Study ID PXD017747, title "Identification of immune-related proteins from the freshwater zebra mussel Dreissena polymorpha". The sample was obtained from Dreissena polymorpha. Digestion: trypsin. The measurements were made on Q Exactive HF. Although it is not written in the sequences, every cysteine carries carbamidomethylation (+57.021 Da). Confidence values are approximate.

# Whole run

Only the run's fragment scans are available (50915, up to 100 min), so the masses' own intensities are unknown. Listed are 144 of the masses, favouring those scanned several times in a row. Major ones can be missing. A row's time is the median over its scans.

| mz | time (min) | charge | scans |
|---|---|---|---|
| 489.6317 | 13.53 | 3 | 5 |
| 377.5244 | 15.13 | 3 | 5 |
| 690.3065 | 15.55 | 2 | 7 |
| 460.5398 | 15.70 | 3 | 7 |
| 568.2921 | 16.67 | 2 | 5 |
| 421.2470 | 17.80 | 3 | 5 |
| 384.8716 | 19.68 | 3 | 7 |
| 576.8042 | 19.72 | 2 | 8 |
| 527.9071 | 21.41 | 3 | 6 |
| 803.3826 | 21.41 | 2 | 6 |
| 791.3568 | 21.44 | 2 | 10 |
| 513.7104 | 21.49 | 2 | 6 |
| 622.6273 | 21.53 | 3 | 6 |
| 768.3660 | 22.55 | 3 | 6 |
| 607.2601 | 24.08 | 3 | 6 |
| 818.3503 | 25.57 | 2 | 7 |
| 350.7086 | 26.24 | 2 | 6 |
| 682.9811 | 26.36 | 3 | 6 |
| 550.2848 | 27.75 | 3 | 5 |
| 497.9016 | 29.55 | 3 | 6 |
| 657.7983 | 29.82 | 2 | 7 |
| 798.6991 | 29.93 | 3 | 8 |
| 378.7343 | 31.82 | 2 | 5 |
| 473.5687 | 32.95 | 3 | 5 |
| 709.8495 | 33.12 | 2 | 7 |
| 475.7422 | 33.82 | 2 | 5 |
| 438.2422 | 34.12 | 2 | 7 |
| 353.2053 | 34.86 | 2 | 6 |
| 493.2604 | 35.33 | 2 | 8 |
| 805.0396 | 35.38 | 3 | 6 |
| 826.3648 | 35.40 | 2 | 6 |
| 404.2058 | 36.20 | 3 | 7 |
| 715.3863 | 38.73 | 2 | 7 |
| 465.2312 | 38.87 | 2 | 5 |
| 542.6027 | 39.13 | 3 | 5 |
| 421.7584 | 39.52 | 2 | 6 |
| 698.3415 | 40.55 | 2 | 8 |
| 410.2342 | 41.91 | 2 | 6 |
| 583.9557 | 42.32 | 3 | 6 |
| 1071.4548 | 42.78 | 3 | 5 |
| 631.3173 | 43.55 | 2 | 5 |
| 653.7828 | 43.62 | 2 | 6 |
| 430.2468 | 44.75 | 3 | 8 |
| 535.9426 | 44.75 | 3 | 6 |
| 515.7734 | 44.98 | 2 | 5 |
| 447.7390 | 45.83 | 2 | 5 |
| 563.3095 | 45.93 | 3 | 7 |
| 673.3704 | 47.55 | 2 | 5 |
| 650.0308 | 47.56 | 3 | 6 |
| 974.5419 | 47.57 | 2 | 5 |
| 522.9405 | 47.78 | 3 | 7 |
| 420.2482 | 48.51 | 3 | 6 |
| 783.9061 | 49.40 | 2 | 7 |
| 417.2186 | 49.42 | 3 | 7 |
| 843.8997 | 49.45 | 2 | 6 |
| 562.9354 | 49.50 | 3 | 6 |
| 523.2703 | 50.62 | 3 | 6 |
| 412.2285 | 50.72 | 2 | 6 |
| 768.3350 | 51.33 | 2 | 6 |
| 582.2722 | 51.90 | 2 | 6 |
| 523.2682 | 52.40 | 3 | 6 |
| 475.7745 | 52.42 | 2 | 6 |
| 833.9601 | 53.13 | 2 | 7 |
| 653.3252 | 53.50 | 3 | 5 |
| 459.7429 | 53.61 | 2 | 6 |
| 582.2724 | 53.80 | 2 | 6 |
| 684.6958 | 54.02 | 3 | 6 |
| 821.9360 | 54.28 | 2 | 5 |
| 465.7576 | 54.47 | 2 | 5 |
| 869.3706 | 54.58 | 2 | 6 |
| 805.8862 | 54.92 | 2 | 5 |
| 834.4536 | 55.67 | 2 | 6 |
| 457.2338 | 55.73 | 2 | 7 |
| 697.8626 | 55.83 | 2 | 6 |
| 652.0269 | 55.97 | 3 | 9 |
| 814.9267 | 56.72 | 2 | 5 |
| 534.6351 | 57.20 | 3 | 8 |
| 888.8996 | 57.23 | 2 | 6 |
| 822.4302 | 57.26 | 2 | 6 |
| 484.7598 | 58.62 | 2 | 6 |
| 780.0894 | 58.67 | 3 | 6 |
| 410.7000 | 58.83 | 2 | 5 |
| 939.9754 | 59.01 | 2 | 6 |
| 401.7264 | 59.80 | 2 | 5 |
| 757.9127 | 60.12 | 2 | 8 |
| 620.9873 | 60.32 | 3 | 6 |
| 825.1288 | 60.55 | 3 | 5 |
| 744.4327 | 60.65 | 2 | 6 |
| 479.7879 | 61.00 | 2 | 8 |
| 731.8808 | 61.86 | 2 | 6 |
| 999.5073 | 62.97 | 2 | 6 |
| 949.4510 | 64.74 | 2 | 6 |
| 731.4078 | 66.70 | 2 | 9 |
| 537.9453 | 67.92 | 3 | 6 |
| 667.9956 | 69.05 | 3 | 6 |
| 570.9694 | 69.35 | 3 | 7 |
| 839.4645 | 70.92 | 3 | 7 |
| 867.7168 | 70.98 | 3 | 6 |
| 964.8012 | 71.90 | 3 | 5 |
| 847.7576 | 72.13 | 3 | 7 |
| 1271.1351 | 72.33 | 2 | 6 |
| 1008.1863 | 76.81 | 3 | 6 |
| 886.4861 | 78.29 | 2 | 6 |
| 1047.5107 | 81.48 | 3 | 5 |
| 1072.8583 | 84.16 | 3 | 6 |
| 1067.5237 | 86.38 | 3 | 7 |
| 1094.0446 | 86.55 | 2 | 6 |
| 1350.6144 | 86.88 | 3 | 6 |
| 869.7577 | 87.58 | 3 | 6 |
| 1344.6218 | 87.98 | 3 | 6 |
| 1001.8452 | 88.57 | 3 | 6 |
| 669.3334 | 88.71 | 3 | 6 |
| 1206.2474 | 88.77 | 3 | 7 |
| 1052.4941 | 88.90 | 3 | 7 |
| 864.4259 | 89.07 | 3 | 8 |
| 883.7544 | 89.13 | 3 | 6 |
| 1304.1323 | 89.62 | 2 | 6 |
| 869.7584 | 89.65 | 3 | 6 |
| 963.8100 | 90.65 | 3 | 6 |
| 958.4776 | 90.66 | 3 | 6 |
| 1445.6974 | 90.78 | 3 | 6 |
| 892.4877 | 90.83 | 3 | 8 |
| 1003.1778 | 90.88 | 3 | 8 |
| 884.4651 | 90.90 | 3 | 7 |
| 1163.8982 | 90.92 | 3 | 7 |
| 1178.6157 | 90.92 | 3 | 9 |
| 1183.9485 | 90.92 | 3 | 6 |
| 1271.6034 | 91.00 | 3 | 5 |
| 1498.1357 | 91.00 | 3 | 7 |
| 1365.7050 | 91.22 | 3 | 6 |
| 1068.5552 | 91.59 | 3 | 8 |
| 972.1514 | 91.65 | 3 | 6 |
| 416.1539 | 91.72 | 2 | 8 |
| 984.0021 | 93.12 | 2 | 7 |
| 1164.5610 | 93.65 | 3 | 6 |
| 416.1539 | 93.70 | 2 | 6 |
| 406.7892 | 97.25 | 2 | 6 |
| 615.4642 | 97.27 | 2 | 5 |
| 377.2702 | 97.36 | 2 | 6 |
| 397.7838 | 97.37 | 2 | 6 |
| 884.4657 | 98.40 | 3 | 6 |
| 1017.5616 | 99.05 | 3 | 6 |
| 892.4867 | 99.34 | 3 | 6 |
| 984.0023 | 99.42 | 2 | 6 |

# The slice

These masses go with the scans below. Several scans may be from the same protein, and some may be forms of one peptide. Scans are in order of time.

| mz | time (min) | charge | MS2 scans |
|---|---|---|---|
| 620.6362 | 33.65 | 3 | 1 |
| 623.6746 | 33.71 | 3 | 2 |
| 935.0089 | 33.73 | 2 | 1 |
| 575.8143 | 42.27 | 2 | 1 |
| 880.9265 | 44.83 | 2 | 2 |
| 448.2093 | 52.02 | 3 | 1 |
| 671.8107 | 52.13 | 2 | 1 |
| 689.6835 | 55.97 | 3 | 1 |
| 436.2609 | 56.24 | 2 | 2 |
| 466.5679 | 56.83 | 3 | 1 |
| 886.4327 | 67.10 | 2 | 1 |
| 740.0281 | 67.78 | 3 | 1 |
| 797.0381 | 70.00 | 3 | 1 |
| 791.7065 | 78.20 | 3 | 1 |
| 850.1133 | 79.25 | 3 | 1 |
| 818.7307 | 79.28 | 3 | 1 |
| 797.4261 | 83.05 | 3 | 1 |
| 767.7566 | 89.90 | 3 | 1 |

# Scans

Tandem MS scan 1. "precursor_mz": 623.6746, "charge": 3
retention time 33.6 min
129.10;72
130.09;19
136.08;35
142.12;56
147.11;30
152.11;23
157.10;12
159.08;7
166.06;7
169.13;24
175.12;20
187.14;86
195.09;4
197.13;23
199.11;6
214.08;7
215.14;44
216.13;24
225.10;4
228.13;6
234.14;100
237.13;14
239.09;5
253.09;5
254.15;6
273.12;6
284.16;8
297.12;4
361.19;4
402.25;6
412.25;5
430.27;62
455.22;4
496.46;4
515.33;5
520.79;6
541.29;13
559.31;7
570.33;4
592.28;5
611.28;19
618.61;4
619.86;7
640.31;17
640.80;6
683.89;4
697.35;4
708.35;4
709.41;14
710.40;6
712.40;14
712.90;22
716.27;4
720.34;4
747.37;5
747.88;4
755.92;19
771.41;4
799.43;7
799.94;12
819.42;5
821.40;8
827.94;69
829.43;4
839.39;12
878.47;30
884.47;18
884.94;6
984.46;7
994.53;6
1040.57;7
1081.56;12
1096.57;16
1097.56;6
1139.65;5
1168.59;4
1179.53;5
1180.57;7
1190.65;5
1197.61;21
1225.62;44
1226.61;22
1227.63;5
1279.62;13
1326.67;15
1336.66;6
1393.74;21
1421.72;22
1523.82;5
Possible identities: {"LTGSSGQVVRPVEEPVSK": 0.99}
Assignments:
| m/z | ion |
|---|---|
| 129.10 | y1-H2O |
| 130.09 | y1-NH3 |
| 147.11 | y1 |
| 159.08 | int TG |
| 187.14 | a2 |
| 197.13 | b2-H2O |
| 215.14 | b2 |
| 216.13 | y2-H2O |
| 228.13 | int QV |
| 234.14 | y2 |
| 254.15 | b3-H2O |
| 273.12 | int SGQ |
| 284.16 | int PVS |
| 412.25 | y4-H2O |
| 430.27 | y4 |
| 455.22 | int PVEE |
| 520.79 | y9++ |
| 541.29 | y5-H2O |
| 559.31 | y5 |
| 570.33 | y10++ |
| 619.86 | y11++ |
| 683.89 | y12++ |
| 712.40 | y13++ |
| 712.90 | y13++ M+1 |
| 755.92 | y14++ |
| 799.43 | y15++ |
| 819.42 | y16-NH3++ |
| 827.94 | y16++ |
| 829.43 | b9 |
| 878.47 | y17++ |
| 884.47 | y8 |
| 1040.57 | y9 |
| 1139.65 | y10 |
| 1421.72 | b14-H2O |

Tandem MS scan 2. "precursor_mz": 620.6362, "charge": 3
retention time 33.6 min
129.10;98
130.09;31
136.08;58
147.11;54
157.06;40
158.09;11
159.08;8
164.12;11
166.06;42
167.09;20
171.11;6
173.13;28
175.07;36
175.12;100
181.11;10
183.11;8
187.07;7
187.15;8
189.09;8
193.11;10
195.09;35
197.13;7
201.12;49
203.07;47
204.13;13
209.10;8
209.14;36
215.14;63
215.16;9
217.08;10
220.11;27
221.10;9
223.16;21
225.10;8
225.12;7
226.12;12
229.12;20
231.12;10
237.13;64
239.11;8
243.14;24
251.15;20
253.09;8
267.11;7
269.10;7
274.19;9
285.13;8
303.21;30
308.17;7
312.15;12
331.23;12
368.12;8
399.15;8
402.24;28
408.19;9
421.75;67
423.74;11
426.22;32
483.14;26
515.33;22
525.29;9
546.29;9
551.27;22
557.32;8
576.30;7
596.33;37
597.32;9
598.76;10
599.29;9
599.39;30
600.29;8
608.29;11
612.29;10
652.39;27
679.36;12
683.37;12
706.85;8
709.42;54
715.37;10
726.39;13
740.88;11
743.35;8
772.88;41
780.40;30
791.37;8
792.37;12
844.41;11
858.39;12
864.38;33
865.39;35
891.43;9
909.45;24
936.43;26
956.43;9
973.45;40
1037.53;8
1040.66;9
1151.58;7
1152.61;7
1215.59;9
Possible identities: {"SDIDTINKETM(ox)AVNHR": 0.99}
Assignments:
| m/z | ion |
|---|---|
| 158.09 | y1-NH3 |
| 175.07 | a2 |
| 175.12 | y1 |
| 203.07 | b2 |
| 426.22 | y3 |
| 525.29 | y4 |
| 551.27 | y9++ |
| 576.30 | y10-CH4SO++ |
| 596.33 | y5 |
| 599.29 | y10-H2O++ |
| 608.29 | y10++ |
| 679.36 | y6-CH4SO |
| 683.37 | y12-CH4SO++ |
| 706.85 | y12-NH3++ |
| 715.37 | y12++ |
| 740.88 | y13-CH4SO++ |
| 743.35 | y6 |
| 772.88 | y13++ |
| 844.41 | y7 |
| 909.45 | y8-CH4SO |
| 956.43 | y8-NH3 |
| 973.45 | y8 |
| 1151.58 | y10-CH4SO |
| 1215.59 | y10 |

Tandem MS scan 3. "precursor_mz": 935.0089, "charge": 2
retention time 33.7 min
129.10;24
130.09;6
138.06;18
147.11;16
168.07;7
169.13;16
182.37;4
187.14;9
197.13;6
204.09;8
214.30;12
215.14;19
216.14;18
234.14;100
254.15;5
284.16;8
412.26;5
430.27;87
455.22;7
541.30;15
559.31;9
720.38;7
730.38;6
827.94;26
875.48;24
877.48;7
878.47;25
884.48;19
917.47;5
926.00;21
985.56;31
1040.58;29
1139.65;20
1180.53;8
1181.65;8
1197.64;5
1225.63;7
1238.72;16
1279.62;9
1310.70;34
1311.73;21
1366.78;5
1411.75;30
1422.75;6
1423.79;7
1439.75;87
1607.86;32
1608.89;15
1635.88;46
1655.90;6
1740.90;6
The same neutral mass as scan 1, at another charge and at about the same time. The peaks in common include scan 1's y2, y4, y5, y8, y9, y10, y16++ and y17++.
Possible identities: {"LTGSSGQVVRPVEEPVSK": 0.99}
Assignments:
| m/z | ion |
|---|---|
| 129.10 | y1-H2O |
| 130.09 | y1-NH3 |
| 147.11 | y1 |
| 187.14 | a2 |
| 197.13 | b2-H2O |
| 215.14 | b2 |
| 216.14 | y2-H2O |
| 234.14 | y2 |
| 254.15 | b3-H2O |
| 284.16 | int PVS |
| 412.26 | y4-H2O |
| 430.27 | y4 |
| 455.22 | int PVEE |
| 541.30 | y5-H2O |
| 559.31 | y5 |
| 720.38 | b14++ |
| 730.38 | b8 |
| 827.94 | y16++ |
| 878.47 | y17++ |
| 884.48 | y8 |
| 926.00 | p-H2O++ |
| 985.56 | b10 |
| 1040.58 | y9 |
| 1139.65 | y10 |
| 1181.65 | b12 |
| 1238.72 | y11 |
| 1310.70 | b13 |
| 1366.78 | y12 |
| 1411.75 | a14 |
| 1422.75 | b14-NH3 |
| 1423.79 | y13 |
| 1439.75 | b14 |
| 1635.88 | b16 |

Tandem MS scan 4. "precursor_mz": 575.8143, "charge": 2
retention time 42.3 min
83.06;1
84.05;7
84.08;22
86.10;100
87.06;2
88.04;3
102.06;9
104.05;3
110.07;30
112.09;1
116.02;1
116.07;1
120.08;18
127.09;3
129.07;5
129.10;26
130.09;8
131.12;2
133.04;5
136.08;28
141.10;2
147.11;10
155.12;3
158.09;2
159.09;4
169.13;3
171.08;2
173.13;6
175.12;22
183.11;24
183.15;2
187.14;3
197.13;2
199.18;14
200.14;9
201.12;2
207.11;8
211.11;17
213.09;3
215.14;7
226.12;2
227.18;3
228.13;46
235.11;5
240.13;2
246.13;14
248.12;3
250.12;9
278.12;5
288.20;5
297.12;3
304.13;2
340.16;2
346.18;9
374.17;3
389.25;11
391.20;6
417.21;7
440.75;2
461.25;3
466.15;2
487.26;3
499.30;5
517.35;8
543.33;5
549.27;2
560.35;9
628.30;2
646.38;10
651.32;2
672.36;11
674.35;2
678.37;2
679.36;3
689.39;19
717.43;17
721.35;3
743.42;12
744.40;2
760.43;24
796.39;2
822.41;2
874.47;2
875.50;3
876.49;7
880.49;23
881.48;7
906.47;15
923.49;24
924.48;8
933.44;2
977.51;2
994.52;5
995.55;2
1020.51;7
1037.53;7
Possible identities: {"LNYAEK(carb)TLR": 0.90}
Assignments:
| m/z | ion |
|---|---|
| 84.05 | imm. E-H2O |
| 86.10 | imm. L/I |
| 87.06 | imm. N |
| 102.06 | imm. E |
| 112.09 | imm. R-NH3 |
| 136.08 | imm. Y |
| 158.09 | y1-NH3 |
| 175.12 | y1 |
| 187.14 | int TL-CO |
| 197.13 | int TL-H2O |
| 200.14 | a2 |
| 207.11 | int YA-CO |
| 211.11 | b2-NH3 |
| 215.14 | int TL |
| 228.13 | b2 |
| 235.11 | int YA |
| 250.12 | int NY-CO |
| 278.12 | int NY |
| 288.20 | y2 |
| 374.17 | b3-NH3 |
| 389.25 | y3 |
| 391.20 | b3 |
| 543.33 | y4-NH3 |
| 560.35 | y4 |
| 672.36 | y5-NH3 |
| 689.39 | y5 |
| 743.42 | y6-NH3 |
| 760.43 | y6 |
| 906.47 | y7-NH3 |
| 923.49 | y7 |
| 1020.51 | y8-NH3 |
| 1037.53 | y8 |

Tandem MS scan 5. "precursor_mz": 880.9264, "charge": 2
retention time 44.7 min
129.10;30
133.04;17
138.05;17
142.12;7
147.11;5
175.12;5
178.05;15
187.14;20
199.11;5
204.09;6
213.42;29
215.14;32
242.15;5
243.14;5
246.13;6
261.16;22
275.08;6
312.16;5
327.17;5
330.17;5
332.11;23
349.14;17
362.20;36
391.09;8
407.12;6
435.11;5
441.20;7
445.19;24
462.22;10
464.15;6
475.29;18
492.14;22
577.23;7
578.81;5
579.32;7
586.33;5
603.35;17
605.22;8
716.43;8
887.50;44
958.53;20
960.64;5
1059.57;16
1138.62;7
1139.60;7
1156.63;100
Possible identities: {"ITDDCPTAGNIQLTNK": 0.99}
Assignments:
| m/z | ion |
|---|---|
| 129.10 | y1-H2O |
| 133.04 | imm. C(cam) |
| 147.11 | y1 |
| 187.14 | a2 |
| 199.11 | int PT |
| 215.14 | b2 |
| 242.15 | int IQ |
| 243.14 | y2-H2O |
| 261.16 | y2 |
| 312.16 | b3-H2O |
| 327.17 | int PTAG |
| 330.17 | b3 |
| 332.11 | int TDD |
| 362.20 | y3 |
| 391.09 | int DDC |
| 445.19 | b4 |
| 475.29 | y4 |
| 492.14 | int TDDC |
| 577.23 | a5 |
| 578.81 | y11++ |
| 579.32 | y11++ M+1 |
| 586.33 | y5-NH3 |
| 603.35 | y5 |
| 605.22 | b5 |
| 716.43 | y6 |
| 887.50 | y8 |
| 958.53 | y9 |
| 1059.57 | y10 |
| 1138.62 | y11-H2O |
| 1139.60 | y11-NH3 |
| 1156.63 | y11 |

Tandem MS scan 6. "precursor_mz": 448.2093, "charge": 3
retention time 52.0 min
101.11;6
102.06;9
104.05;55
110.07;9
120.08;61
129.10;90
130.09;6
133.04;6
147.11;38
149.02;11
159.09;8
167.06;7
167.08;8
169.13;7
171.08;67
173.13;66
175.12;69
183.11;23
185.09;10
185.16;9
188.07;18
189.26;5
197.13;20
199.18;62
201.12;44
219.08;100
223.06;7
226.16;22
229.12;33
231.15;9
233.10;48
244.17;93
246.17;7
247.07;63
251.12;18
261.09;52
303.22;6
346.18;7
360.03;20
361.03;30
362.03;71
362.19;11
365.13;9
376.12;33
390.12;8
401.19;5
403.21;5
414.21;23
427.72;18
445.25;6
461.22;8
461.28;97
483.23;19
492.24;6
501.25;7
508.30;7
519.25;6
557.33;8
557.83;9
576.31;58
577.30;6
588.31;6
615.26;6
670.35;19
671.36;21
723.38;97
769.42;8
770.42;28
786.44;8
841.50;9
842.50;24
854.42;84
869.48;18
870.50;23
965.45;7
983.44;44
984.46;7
Possible identities: {"IDMEMFDGTKR": 0.99}
Assignments:
| m/z | ion |
|---|---|
| 101.11 | imm. K |
| 102.06 | imm. E |
| 104.05 | imm. M |
| 120.08 | imm. F |
| 175.12 | y1 |
| 201.12 | a2 |
| 229.12 | b2 |
| 231.15 | y4++ |
| 303.22 | y2 |
| 362.19 | y6++ |
| 376.12 | int DME |
| 427.72 | y7++ |
| 461.28 | y4 |
| 483.23 | y8-H2O++ |
| 492.24 | y8++ |
| 576.31 | y5 |
| 615.26 | y10++ |
| 723.38 | y6 |
| 854.42 | y7 |
| 965.45 | y8-H2O |

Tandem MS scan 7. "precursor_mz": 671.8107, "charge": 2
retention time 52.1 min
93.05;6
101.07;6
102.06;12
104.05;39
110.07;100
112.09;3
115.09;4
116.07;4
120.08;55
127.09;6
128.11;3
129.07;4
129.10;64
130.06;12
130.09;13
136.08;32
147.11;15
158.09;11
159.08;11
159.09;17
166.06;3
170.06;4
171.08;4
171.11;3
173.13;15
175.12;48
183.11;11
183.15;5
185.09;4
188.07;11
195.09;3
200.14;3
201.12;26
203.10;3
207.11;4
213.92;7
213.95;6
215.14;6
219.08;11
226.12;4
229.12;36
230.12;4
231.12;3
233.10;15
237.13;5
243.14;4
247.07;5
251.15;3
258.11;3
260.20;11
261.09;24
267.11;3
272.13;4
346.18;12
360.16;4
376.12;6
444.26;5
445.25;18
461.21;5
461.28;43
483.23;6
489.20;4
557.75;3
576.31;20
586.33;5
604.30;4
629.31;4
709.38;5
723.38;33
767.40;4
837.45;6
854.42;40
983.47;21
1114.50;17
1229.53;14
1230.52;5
The same neutral mass as scan 6, in a different charge state and at about the same time. Shared peaks include that scan's b2, y1, y4, y5, y6 and y7.
Possible identities: {"IDMEMFDGTKR": 0.99}
Assignments:
| m/z | ion |
|---|---|
| 102.06 | imm. E |
| 104.05 | imm. M |
| 112.09 | imm. R-NH3 |
| 120.08 | imm. F |
| 158.09 | y1-NH3 |
| 159.08 | int GT |
| 175.12 | y1 |
| 201.12 | a2 |
| 219.08 | int DM-CO |
| 229.12 | b2 |
| 233.10 | int ME-CO |
| 247.07 | int DM |
| 261.09 | int ME |
| 360.16 | b3 |
| 376.12 | int DME |
| 444.26 | y4-NH3 |
| 461.28 | y4 |
| 483.23 | y8-H2O++ |
| 489.20 | b4 |
| 557.75 | y9++ |
| 576.31 | y5 |
| 723.38 | y6 |
| 854.42 | y7 |
| 983.47 | y8 |
| 1114.50 | y9 |
| 1229.53 | y10 |

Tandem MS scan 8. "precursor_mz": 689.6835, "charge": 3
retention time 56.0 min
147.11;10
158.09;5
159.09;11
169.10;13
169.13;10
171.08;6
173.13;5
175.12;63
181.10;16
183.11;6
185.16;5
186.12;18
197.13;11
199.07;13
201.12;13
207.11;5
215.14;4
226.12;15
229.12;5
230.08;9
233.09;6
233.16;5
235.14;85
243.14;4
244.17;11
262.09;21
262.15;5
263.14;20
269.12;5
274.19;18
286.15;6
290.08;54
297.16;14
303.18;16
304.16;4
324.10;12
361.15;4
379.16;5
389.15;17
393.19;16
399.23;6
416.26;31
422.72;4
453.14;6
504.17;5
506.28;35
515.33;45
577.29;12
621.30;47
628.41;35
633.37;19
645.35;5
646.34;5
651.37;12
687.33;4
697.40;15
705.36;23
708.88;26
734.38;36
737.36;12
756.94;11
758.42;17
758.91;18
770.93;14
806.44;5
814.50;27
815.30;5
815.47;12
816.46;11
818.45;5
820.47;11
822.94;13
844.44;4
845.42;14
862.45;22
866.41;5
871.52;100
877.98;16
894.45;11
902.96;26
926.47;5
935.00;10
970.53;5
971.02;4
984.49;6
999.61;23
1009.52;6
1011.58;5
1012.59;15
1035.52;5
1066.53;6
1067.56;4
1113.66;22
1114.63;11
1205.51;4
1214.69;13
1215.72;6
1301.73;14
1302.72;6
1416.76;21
Possible identities: {"VYCN(deam)LDSTNKGWIVIQR": 0.95}
Assignments:
| m/z | ion |
|---|---|
| 158.09 | y1-NH3 |
| 159.09 | imm. W |
| 175.12 | y1 |
| 186.12 | int KG |
| 201.12 | int N(deam)L-CO |
| 229.12 | int N(deam)L |
| 235.14 | a2 |
| 243.14 | int NK |
| 263.14 | b2 |
| 286.15 | y2-NH3 |
| 303.18 | y2 |
| 324.10 | int YC |
| 389.15 | int CN(deam)L |
| 399.23 | y3-NH3 |
| 416.26 | y3 |
| 504.17 | int CN(deam)LD |
| 515.33 | y4 |
| 628.41 | y5 |
| 651.37 | y11++ |
| 708.88 | y12++ |
| 822.94 | y14++ |
| 871.52 | y7 |
| 902.96 | y15++ |
| 984.49 | y16++ |
| 999.61 | y8 |
| 1301.73 | y11 |
| 1416.76 | y12 |

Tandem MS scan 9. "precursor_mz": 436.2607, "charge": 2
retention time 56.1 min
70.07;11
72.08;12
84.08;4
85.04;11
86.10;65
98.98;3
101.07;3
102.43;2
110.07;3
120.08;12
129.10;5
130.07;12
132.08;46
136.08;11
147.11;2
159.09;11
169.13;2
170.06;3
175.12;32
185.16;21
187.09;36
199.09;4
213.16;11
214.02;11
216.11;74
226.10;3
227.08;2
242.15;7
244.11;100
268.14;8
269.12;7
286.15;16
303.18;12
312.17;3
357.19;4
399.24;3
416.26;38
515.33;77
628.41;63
Relative to scan 8, the neutral mass is about 1195.52 Da lighter. Recurring here: that scan's y1, y2, y3, y4 and y5.
Possible identities: {"GWIVIQR": 0.95, "GWLVIQR": 0.05}
The sequence fits with Ile and with Leu.
Assignments, taking the likeliest candidate:
| m/z | ion |
|---|---|
| 72.08 | imm. V |
| 86.10 | imm. L/I |
| 101.07 | imm. Q |
| 159.09 | imm. W |
| 175.12 | y1 |
| 185.16 | int IV-CO |
| 213.16 | int IV |
| 216.11 | a2 |
| 226.10 | b2-H2O |
| 242.15 | int IQ |
| 244.11 | b2 |
| 286.15 | y2-NH3 |
| 303.18 | y2 |
| 357.19 | b3 |
| 399.24 | y3-NH3 |
| 416.26 | y3 |
| 515.33 | y4 |
| 628.41 | y5 |

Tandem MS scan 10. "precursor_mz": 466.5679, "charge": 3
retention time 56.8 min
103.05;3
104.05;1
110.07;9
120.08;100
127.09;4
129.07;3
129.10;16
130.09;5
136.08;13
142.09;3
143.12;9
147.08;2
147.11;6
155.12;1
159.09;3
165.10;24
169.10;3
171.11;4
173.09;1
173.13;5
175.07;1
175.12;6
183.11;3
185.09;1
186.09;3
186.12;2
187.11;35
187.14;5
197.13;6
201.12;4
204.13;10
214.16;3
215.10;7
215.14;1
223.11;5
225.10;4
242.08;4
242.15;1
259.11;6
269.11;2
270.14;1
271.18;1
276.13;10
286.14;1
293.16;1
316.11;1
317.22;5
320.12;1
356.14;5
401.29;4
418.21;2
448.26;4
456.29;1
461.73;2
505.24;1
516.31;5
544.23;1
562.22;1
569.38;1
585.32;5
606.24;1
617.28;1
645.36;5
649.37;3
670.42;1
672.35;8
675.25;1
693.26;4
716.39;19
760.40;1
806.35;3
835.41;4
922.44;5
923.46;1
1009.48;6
Possible identities: {"FQLSSYSHMLGK": 0.99}
Assignments:
| m/z | ion |
|---|---|
| 104.05 | imm. M |
| 110.07 | imm. H |
| 120.08 | imm. F |
| 129.10 | y1-H2O |
| 130.09 | y1-NH3 |
| 136.08 | imm. Y |
| 143.12 | int LG-CO |
| 147.08 | int SS-CO |
| 147.11 | y1 |
| 171.11 | int LG |
| 173.13 | int LS-CO |
| 175.07 | int SS |
| 183.11 | int LS-H2O |
| 186.12 | y2-H2O |
| 187.11 | y2-NH3 |
| 201.12 | int LS |
| 204.13 | y2 |
| 214.16 | int QL-CO |
| 225.10 | int SH |
| 242.15 | int QL |
| 259.11 | b2-NH3 |
| 269.11 | int HM |
| 276.13 | b2 |
| 293.16 | y5++ |
| 317.22 | y3 |
| 356.14 | int SHM |
| 418.21 | y7++ |
| 448.26 | y4 |
| 461.73 | y8++ |
| 505.24 | y9++ |
| 585.32 | y5 |
| 672.35 | y6 |
| 835.41 | y7 |
| 922.44 | y8 |
| 1009.48 | y9 |

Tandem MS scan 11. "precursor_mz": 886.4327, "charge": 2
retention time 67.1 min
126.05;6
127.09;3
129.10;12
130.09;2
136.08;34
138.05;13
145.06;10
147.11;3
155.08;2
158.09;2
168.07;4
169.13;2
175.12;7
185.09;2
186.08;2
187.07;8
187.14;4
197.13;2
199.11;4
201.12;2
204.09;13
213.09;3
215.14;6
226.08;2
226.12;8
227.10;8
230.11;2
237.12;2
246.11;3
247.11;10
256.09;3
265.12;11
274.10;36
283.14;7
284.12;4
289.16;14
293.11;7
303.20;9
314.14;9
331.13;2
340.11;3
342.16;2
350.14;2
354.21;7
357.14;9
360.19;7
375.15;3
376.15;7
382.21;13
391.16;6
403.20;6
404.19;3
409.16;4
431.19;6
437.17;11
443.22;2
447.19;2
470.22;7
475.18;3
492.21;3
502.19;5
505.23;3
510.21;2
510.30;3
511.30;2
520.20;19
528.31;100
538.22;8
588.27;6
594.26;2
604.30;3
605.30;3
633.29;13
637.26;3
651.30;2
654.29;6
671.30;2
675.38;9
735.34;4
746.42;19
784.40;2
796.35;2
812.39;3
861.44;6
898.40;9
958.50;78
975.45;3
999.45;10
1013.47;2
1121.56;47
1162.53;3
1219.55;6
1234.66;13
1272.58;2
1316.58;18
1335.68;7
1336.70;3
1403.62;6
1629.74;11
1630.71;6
Possible identities: {"SGEYTIYPDAFPQGVK": 0.99}
Assignments:
| m/z | ion |
|---|---|
| 129.10 | y1-H2O |
| 130.09 | y1-NH3 |
| 136.08 | imm. Y |
| 145.06 | b2 |
| 147.11 | y1 |
| 185.09 | int PD-CO |
| 187.07 | int GE |
| 187.14 | int TI-CO |
| 197.13 | int TI-H2O |
| 213.09 | int PD |
| 215.14 | int TI |
| 226.12 | int PQ |
| 237.12 | int YT-CO |
| 246.11 | a3 |
| 247.11 | int YT-H2O |
| 256.09 | b3-H2O |
| 265.12 | int YT |
| 274.10 | b3 |
| 283.14 | int PQG |
| 284.12 | int PDA |
| 293.11 | int EY |
| 303.20 | y3 |
| 350.14 | int GEY |
| 376.15 | int YPD |
| 382.21 | int PQGV |
| 431.19 | int PDAF |
| 437.17 | b4 |
| 447.19 | int YPDA |
| 520.20 | b5-H2O |
| 528.31 | y5 |
| 538.22 | b5 |
| 633.29 | b6-H2O |
| 651.30 | b6 |
| 675.38 | y6 |
| 746.42 | y7 |
| 796.35 | b7-H2O |
| 861.44 | y8 |
| 958.50 | y9 |
| 1121.56 | y10 |
| 1234.66 | y11 |
| 1335.68 | y12 |

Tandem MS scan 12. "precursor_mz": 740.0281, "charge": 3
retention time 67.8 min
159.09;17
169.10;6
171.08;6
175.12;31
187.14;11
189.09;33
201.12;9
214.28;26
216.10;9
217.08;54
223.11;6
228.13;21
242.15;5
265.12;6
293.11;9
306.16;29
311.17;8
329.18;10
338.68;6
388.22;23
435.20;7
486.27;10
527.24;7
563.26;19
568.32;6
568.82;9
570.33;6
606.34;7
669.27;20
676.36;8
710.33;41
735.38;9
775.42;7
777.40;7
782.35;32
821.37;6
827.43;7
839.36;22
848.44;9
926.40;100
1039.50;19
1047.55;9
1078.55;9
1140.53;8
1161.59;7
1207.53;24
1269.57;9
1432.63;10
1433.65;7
Possible identities: {"SEINTIKYETISEFQEMR": 0.99}
Assignments:
| m/z | ion |
|---|---|
| 175.12 | y1 |
| 189.09 | a2 |
| 201.12 | int IS |
| 216.10 | int NT |
| 217.08 | b2 |
| 228.13 | int IN |
| 265.12 | int YE-CO |
| 293.11 | int YE |
| 306.16 | y2 |
| 311.17 | int INT-H2O |
| 329.18 | int INT |
| 435.20 | y3 |
| 527.24 | b5-H2O |
| 563.26 | y4 |
| 710.33 | y5 |
| 821.37 | y6-H2O |
| 839.36 | y6 |
| 926.40 | y7 |
| 1039.50 | y8 |
| 1078.55 | b9 |
| 1140.53 | y9 |
| 1161.59 | b10-H2O |
| 1269.57 | y10 |
| 1432.63 | y11 |

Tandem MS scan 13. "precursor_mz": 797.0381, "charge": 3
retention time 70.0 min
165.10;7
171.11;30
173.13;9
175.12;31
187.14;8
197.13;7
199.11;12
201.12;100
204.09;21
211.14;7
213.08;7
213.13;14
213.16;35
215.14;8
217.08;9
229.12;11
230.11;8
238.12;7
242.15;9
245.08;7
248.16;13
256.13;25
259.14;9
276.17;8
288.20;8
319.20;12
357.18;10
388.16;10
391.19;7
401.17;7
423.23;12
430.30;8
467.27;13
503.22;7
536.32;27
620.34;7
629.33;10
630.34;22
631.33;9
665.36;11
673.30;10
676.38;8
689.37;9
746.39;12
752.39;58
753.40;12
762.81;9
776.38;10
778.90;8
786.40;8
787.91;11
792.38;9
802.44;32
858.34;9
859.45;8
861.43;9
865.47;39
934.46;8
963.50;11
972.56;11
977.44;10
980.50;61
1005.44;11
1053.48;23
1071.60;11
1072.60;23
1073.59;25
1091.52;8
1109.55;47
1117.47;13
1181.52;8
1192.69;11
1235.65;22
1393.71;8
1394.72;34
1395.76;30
Possible identities: {"DLNDERDFM(ox)KEDISELFTR": 0.99}
Assignments:
| m/z | ion |
|---|---|
| 175.12 | y1 |
| 201.12 | a2 |
| 229.12 | b2 |
| 259.14 | y2-NH3 |
| 276.17 | y2 |
| 423.23 | y3 |
| 503.22 | b8++ |
| 536.32 | y4 |
| 665.36 | y5 |
| 752.39 | y6 |
| 762.81 | b12++ |
| 858.34 | b7 |
| 865.47 | y7 |
| 980.50 | y8 |
| 1005.44 | b8 |
| 1091.52 | y9-H2O |
| 1109.55 | y9 |

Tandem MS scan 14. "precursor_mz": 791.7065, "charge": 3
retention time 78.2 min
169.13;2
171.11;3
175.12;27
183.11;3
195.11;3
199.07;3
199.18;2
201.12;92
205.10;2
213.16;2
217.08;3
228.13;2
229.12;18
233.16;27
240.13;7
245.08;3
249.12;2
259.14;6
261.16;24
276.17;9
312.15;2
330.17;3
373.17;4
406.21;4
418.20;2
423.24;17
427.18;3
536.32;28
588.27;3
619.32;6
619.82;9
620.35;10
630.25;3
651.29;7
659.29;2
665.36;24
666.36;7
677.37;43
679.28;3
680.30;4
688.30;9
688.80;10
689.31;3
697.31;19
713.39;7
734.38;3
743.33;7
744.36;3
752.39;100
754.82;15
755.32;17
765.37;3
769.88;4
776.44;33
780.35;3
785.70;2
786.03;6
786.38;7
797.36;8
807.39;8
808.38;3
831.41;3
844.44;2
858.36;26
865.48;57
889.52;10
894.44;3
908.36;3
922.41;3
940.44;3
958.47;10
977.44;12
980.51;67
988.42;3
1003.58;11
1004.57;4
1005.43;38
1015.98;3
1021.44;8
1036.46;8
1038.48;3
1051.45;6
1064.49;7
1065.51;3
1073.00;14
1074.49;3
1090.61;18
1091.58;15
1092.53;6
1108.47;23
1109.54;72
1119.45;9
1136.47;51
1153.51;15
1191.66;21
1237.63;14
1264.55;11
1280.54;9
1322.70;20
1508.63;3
Against scan 13, this peptide measures about 15.99 Da lighter. The peaks in common include scan 13's y2, y3, y4, y5, y6, y7, y8 and y9. Shifted by that mass, divided by the ion's charge: that scan's b12++ to 754.82.
Possible identities: {"DLNDERDFMKEDISELFTR": 0.99}
Assignments:
| m/z | ion |
|---|---|
| 175.12 | y1 |
| 199.07 | int SE-H2O |
| 201.12 | a2 |
| 217.08 | int SE |
| 228.13 | int LN |
| 229.12 | b2 |
| 233.16 | int LF-CO |
| 245.08 | int DE |
| 249.12 | int FT |
| 259.14 | y2-NH3 |
| 261.16 | int LF |
| 276.17 | y2 |
| 312.15 | int ISE-H2O |
| 330.17 | int ISE |
| 373.17 | int KED |
| 406.21 | y3-NH3 |
| 423.24 | y3 |
| 536.32 | y4 |
| 619.32 | y10++ |
| 619.82 | y10++ M+1 |
| 665.36 | y5 |
| 688.30 | b11-H2O++ |
| 688.80 | b11-NH3++ |
| 697.31 | b11++ |
| 734.38 | y6-H2O |
| 743.33 | b6 |
| 752.39 | y6 |
| 754.82 | b12++ |
| 755.32 | b12++ M+1 |
| 785.70 | p-H2O+++ |
| 786.03 | p-NH3+++ |
| 807.39 | y13-NH3++ |
| 858.36 | b7 |
| 865.48 | y7 |
| 958.47 | y15++ |
| 977.44 | a8 |
| 980.51 | y8 |
| 1005.43 | b8 |
| 1015.98 | y16++ |
| 1064.49 | y17-NH3++ |
| 1073.00 | y17++ |
| 1092.53 | y9-NH3 |
| 1108.47 | a9 |
| 1109.54 | y9 |
| 1119.45 | b9-NH3 |
| 1136.47 | b9 |
| 1237.63 | y10 |
| 1264.55 | b10 |
| 1508.63 | b12 |

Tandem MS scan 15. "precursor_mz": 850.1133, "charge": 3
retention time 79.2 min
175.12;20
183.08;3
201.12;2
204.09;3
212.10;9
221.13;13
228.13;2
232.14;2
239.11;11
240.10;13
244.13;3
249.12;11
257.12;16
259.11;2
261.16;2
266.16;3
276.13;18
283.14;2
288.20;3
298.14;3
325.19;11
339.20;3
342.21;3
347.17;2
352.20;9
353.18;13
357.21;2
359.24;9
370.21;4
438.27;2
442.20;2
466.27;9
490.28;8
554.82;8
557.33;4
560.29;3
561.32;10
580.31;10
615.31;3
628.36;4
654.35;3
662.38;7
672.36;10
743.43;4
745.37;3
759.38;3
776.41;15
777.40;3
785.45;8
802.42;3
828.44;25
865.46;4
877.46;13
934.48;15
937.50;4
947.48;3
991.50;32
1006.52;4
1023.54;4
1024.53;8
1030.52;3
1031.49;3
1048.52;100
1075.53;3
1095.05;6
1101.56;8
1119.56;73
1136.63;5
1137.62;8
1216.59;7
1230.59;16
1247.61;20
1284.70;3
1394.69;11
Possible identities: {"QQILDKLDSIFQAGGGTNTAMALR": 0.99}
Assignments:
| m/z | ion |
|---|---|
| 175.12 | y1 |
| 201.12 | int SI |
| 239.11 | b2-H2O |
| 240.10 | b2-NH3 |
| 244.13 | int DK |
| 257.12 | b2 |
| 261.16 | int IF |
| 276.13 | int FQ |
| 288.20 | y2 |
| 347.17 | int FQA |
| 352.20 | b3-H2O |
| 353.18 | b3-NH3 |
| 357.21 | int LDK |
| 359.24 | y3 |
| 370.21 | b3 |
| 466.27 | b4-NH3 |
| 490.28 | y4 |
| 560.29 | y12++ |
| 561.32 | y5 |
| 580.31 | b5-H2O |
| 615.31 | y13-H2O++ |
| 662.38 | y6 |
| 759.38 | y7-NH3 |
| 776.41 | y7 |
| 877.46 | y8 |
| 934.48 | y9 |
| 937.50 | b8-NH3 |
| 991.50 | y10 |
| 1023.54 | b9-H2O |
| 1024.53 | b9-NH3 |
| 1030.52 | y11-H2O |
| 1031.49 | y11-NH3 |
| 1048.52 | y11 |
| 1101.56 | y12-H2O |
| 1119.56 | y12 |
| 1136.63 | b10-H2O |
| 1137.62 | b10-NH3 |
| 1230.59 | y13-NH3 |
| 1247.61 | y13 |
| 1284.70 | b11-NH3 |
| 1394.69 | y14 |

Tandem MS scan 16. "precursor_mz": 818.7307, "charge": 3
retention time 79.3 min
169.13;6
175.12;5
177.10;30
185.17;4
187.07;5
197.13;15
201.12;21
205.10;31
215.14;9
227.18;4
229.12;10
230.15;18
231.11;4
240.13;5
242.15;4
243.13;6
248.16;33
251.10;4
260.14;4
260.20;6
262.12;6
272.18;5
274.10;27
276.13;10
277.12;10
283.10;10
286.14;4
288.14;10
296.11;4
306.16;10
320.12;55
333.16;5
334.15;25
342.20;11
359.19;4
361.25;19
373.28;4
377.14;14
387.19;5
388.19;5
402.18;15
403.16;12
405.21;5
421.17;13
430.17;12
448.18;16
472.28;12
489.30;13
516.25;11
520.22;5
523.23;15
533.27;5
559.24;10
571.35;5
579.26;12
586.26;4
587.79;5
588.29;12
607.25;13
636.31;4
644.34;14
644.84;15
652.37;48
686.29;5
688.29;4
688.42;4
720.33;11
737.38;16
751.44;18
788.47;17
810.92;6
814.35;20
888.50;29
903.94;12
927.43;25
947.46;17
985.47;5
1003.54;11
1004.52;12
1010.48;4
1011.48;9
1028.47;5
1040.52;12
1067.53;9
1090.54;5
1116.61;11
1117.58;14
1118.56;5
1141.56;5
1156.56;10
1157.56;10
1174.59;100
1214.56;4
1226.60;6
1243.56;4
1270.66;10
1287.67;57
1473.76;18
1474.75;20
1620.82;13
Possible identities: {"AGFGDLSGEFWLGNDHVYQLTK": 0.99}
Assignments:
| m/z | ion |
|---|---|
| 177.10 | int GF-CO |
| 187.07 | int GE |
| 197.13 | int LT-H2O |
| 201.12 | int LS |
| 205.10 | int GF |
| 215.14 | int LT |
| 229.12 | int DL |
| 230.15 | y2-H2O |
| 242.15 | int QL |
| 248.16 | y2 |
| 262.12 | int GFG |
| 274.10 | int SGE |
| 276.13 | b3 |
| 277.12 | int EF |
| 286.14 | int GDL |
| 320.12 | int FGD |
| 333.16 | b4 |
| 361.25 | y3 |
| 377.14 | int GFGD |
| 387.19 | int LSGE |
| 405.21 | int YQL |
| 421.17 | int SGEF |
| 430.17 | b5-H2O |
| 448.18 | b5 |
| 472.28 | y4-NH3 |
| 489.30 | y4 |
| 520.22 | int GEFW |
| 587.79 | y10++ |
| 644.34 | y11++ |
| 644.84 | y11++ M+1 |
| 652.37 | y5 |
| 737.38 | y12++ |
| 751.44 | y6 |
| 810.92 | y13++ |
| 888.50 | y7 |
| 903.94 | y15++ |
| 947.46 | y16++ |
| 1003.54 | y8 |
| 1117.58 | y9 |
| 1156.56 | y10-H2O |
| 1157.56 | y10-NH3 |
| 1174.59 | y10 |
| 1270.66 | y11-NH3 |
| 1287.67 | y11 |
| 1473.76 | y12 |
| 1474.75 | y12 M+1 |
| 1620.82 | y13 |

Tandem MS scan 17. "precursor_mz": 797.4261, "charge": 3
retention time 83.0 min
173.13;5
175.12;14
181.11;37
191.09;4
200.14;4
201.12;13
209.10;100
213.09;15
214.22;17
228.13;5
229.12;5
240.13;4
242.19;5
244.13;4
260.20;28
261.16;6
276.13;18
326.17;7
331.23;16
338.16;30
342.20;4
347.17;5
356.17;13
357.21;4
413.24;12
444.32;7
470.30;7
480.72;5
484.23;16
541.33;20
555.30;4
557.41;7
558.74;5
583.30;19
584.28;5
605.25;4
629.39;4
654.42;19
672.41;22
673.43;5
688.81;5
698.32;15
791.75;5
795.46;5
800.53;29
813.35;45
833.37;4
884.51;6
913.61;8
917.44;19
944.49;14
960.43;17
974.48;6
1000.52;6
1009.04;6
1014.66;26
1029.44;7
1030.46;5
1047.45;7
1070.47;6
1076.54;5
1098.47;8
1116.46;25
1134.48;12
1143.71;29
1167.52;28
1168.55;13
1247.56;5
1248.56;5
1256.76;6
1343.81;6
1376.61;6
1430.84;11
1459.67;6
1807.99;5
Possible identities: {"HAFQVDDFSSLETIKDLLAIK": 0.99}
Assignments:
| m/z | ion |
|---|---|
| 173.13 | int SL-CO |
| 181.11 | a2 |
| 200.14 | int QV-CO |
| 201.12 | int SL |
| 209.10 | b2 |
| 228.13 | int QV |
| 229.12 | int DL |
| 242.19 | y2-H2O |
| 244.13 | int KD |
| 260.20 | y2 |
| 276.13 | int FQ |
| 331.23 | y3 |
| 338.16 | b3-H2O |
| 342.20 | int DLL |
| 347.17 | int AFQ |
| 356.17 | b3 |
| 357.21 | int IKD |
| 413.24 | int DLLA |
| 444.32 | y4 |
| 480.72 | b8++ |
| 484.23 | b4 |
| 555.30 | a5 |
| 557.41 | y5 |
| 558.74 | b10-H2O++ |
| 583.30 | b5 |
| 654.42 | y6-H2O |
| 672.41 | y12++ |
| 688.81 | b12++ |
| 698.32 | b6 |
| 791.75 | p-NH3+++ |
| 800.53 | y7 |
| 813.35 | b7 |
| 913.61 | y8 |
| 917.44 | b16++ |
| 960.43 | b8 |
| 1009.04 | y18-H2O++ |
| 1014.66 | y9 |
| 1029.44 | b9-H2O |
| 1047.45 | b9 |
| 1116.46 | b10-H2O |
| 1134.48 | b10 |
| 1143.71 | y10 |
| 1247.56 | b11 |
| 1248.56 | b11 M+1 |
| 1256.76 | y11 |
| 1343.81 | y12 |
| 1376.61 | b12 |
| 1430.84 | y13 |
| 1459.67 | b13-H2O |
| 1807.99 | y16 |

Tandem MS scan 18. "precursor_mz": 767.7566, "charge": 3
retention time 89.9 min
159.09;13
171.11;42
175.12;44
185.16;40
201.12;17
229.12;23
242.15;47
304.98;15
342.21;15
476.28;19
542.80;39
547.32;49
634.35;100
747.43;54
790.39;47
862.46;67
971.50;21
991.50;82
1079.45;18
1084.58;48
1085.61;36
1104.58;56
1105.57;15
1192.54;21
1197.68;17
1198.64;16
Possible identities: {"KDLKEEIDLILEDISALSTR": 0.99}
Assignments:
| m/z | ion |
|---|---|
| 175.12 | y1 |
| 201.12 | int IS |
| 229.12 | int DL |
| 476.28 | y4 |
| 542.80 | b9++ |
| 547.32 | y5 |
| 634.35 | y6 |
| 747.43 | y7 |
| 862.46 | y8 |
| 971.50 | b8 |
| 991.50 | y9 |
| 1084.58 | b9 |
| 1104.58 | y10 |
| 1197.68 | b10 |

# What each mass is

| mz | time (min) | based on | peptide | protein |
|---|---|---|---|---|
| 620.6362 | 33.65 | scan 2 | SDIDTINKETM(ox)AVNHR | Fibrinogen C-terminal domain-containing protein (A0A9D4I8B6) |
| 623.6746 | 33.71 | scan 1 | LTGSSGQVVRPVEEPVSK | Fibrinogen C-terminal domain-containing protein (A0A9D4I8B6) |
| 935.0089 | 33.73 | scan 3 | LTGSSGQVVRPVEEPVSK | Fibrinogen C-terminal domain-containing protein (A0A9D4I8B6) |
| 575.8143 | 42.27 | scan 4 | LNYAEK(carb)TLR | Fibrinogen C-terminal domain-containing protein (A0A9D4I8B6) |
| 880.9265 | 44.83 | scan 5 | ITDDCPTAGNIQLTNK | VWFA domain-containing protein (A0A9D4KCQ4) |
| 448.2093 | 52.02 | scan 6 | IDMEMFDGTKR | Fibrinogen C-terminal domain-containing protein (A0A9D4I8B6) (or a close relative) |
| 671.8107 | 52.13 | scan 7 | IDMEMFDGTKR | Fibrinogen C-terminal domain-containing protein (A0A9D4I8B6) (or a close relative) |
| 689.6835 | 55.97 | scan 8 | VYCN(deam)LDSTNKGWIVIQR | a variant or close relative of Fibrinogen C-terminal domain-containing protein (A0A9D4I8B6) |
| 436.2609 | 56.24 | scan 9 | GWIVIQR | Fibrinogen C-terminal domain-containing protein (A0A9D4I8B6) |
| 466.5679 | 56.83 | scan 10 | FQLSSYSHMLGK | VWFA domain-containing protein (A0A9D4KCQ4) |
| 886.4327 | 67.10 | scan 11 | SGEYTIYPDAFPQGVK | Fibrinogen C-terminal domain-containing protein (A0A9D4I8B6) |
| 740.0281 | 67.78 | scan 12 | SEINTIKYETISEFQEMR | Fibrinogen C-terminal domain-containing protein (A0A9D4I8B6) |
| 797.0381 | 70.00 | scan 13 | DLNDERDFM(ox)KEDISELFTR | a variant or close relative of Fibrinogen C-terminal domain-containing protein (A0A9D4I8B6) |
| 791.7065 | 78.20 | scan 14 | DLNDERDFMKEDISELFTR | a variant or close relative of Fibrinogen C-terminal domain-containing protein (A0A9D4I8B6) |
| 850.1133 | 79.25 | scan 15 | QQILDKLDSIFQAGGGTNTAMALR | VWFA domain-containing protein (A0A9D4KCQ4) |
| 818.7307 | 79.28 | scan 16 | AGFGDLSGEFWLGNDHVYQLTK | Fibrinogen C-terminal domain-containing protein (A0A9D4I8B6) |
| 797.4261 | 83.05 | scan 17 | HAFQVDDFSSLETIKDLLAIK | VWFA domain-containing protein (A0A9D4KCQ4) |
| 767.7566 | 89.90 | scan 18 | KDLKEEIDLILEDISALSTR | a variant or close relative of Fibrinogen C-terminal domain-containing protein (A0A9D4I8B6) |

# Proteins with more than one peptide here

- Scans 1, 2, 3, 4, 6, 7, 8, 9, 11, 12, 13, 14, 16 and 18: 11 peptides of Fibrinogen C-terminal domain-containing protein (DPMN_184954, A0A9D4I8B6) or of its close relatives.
- Scans 5, 10, 15 and 17: 4 peptides of VWFA domain-containing protein (DPMN_110612, A0A9D4KCQ4). These scans cover residues 305-328, 401-421, 488-503 and 512-523 of its 633 residues.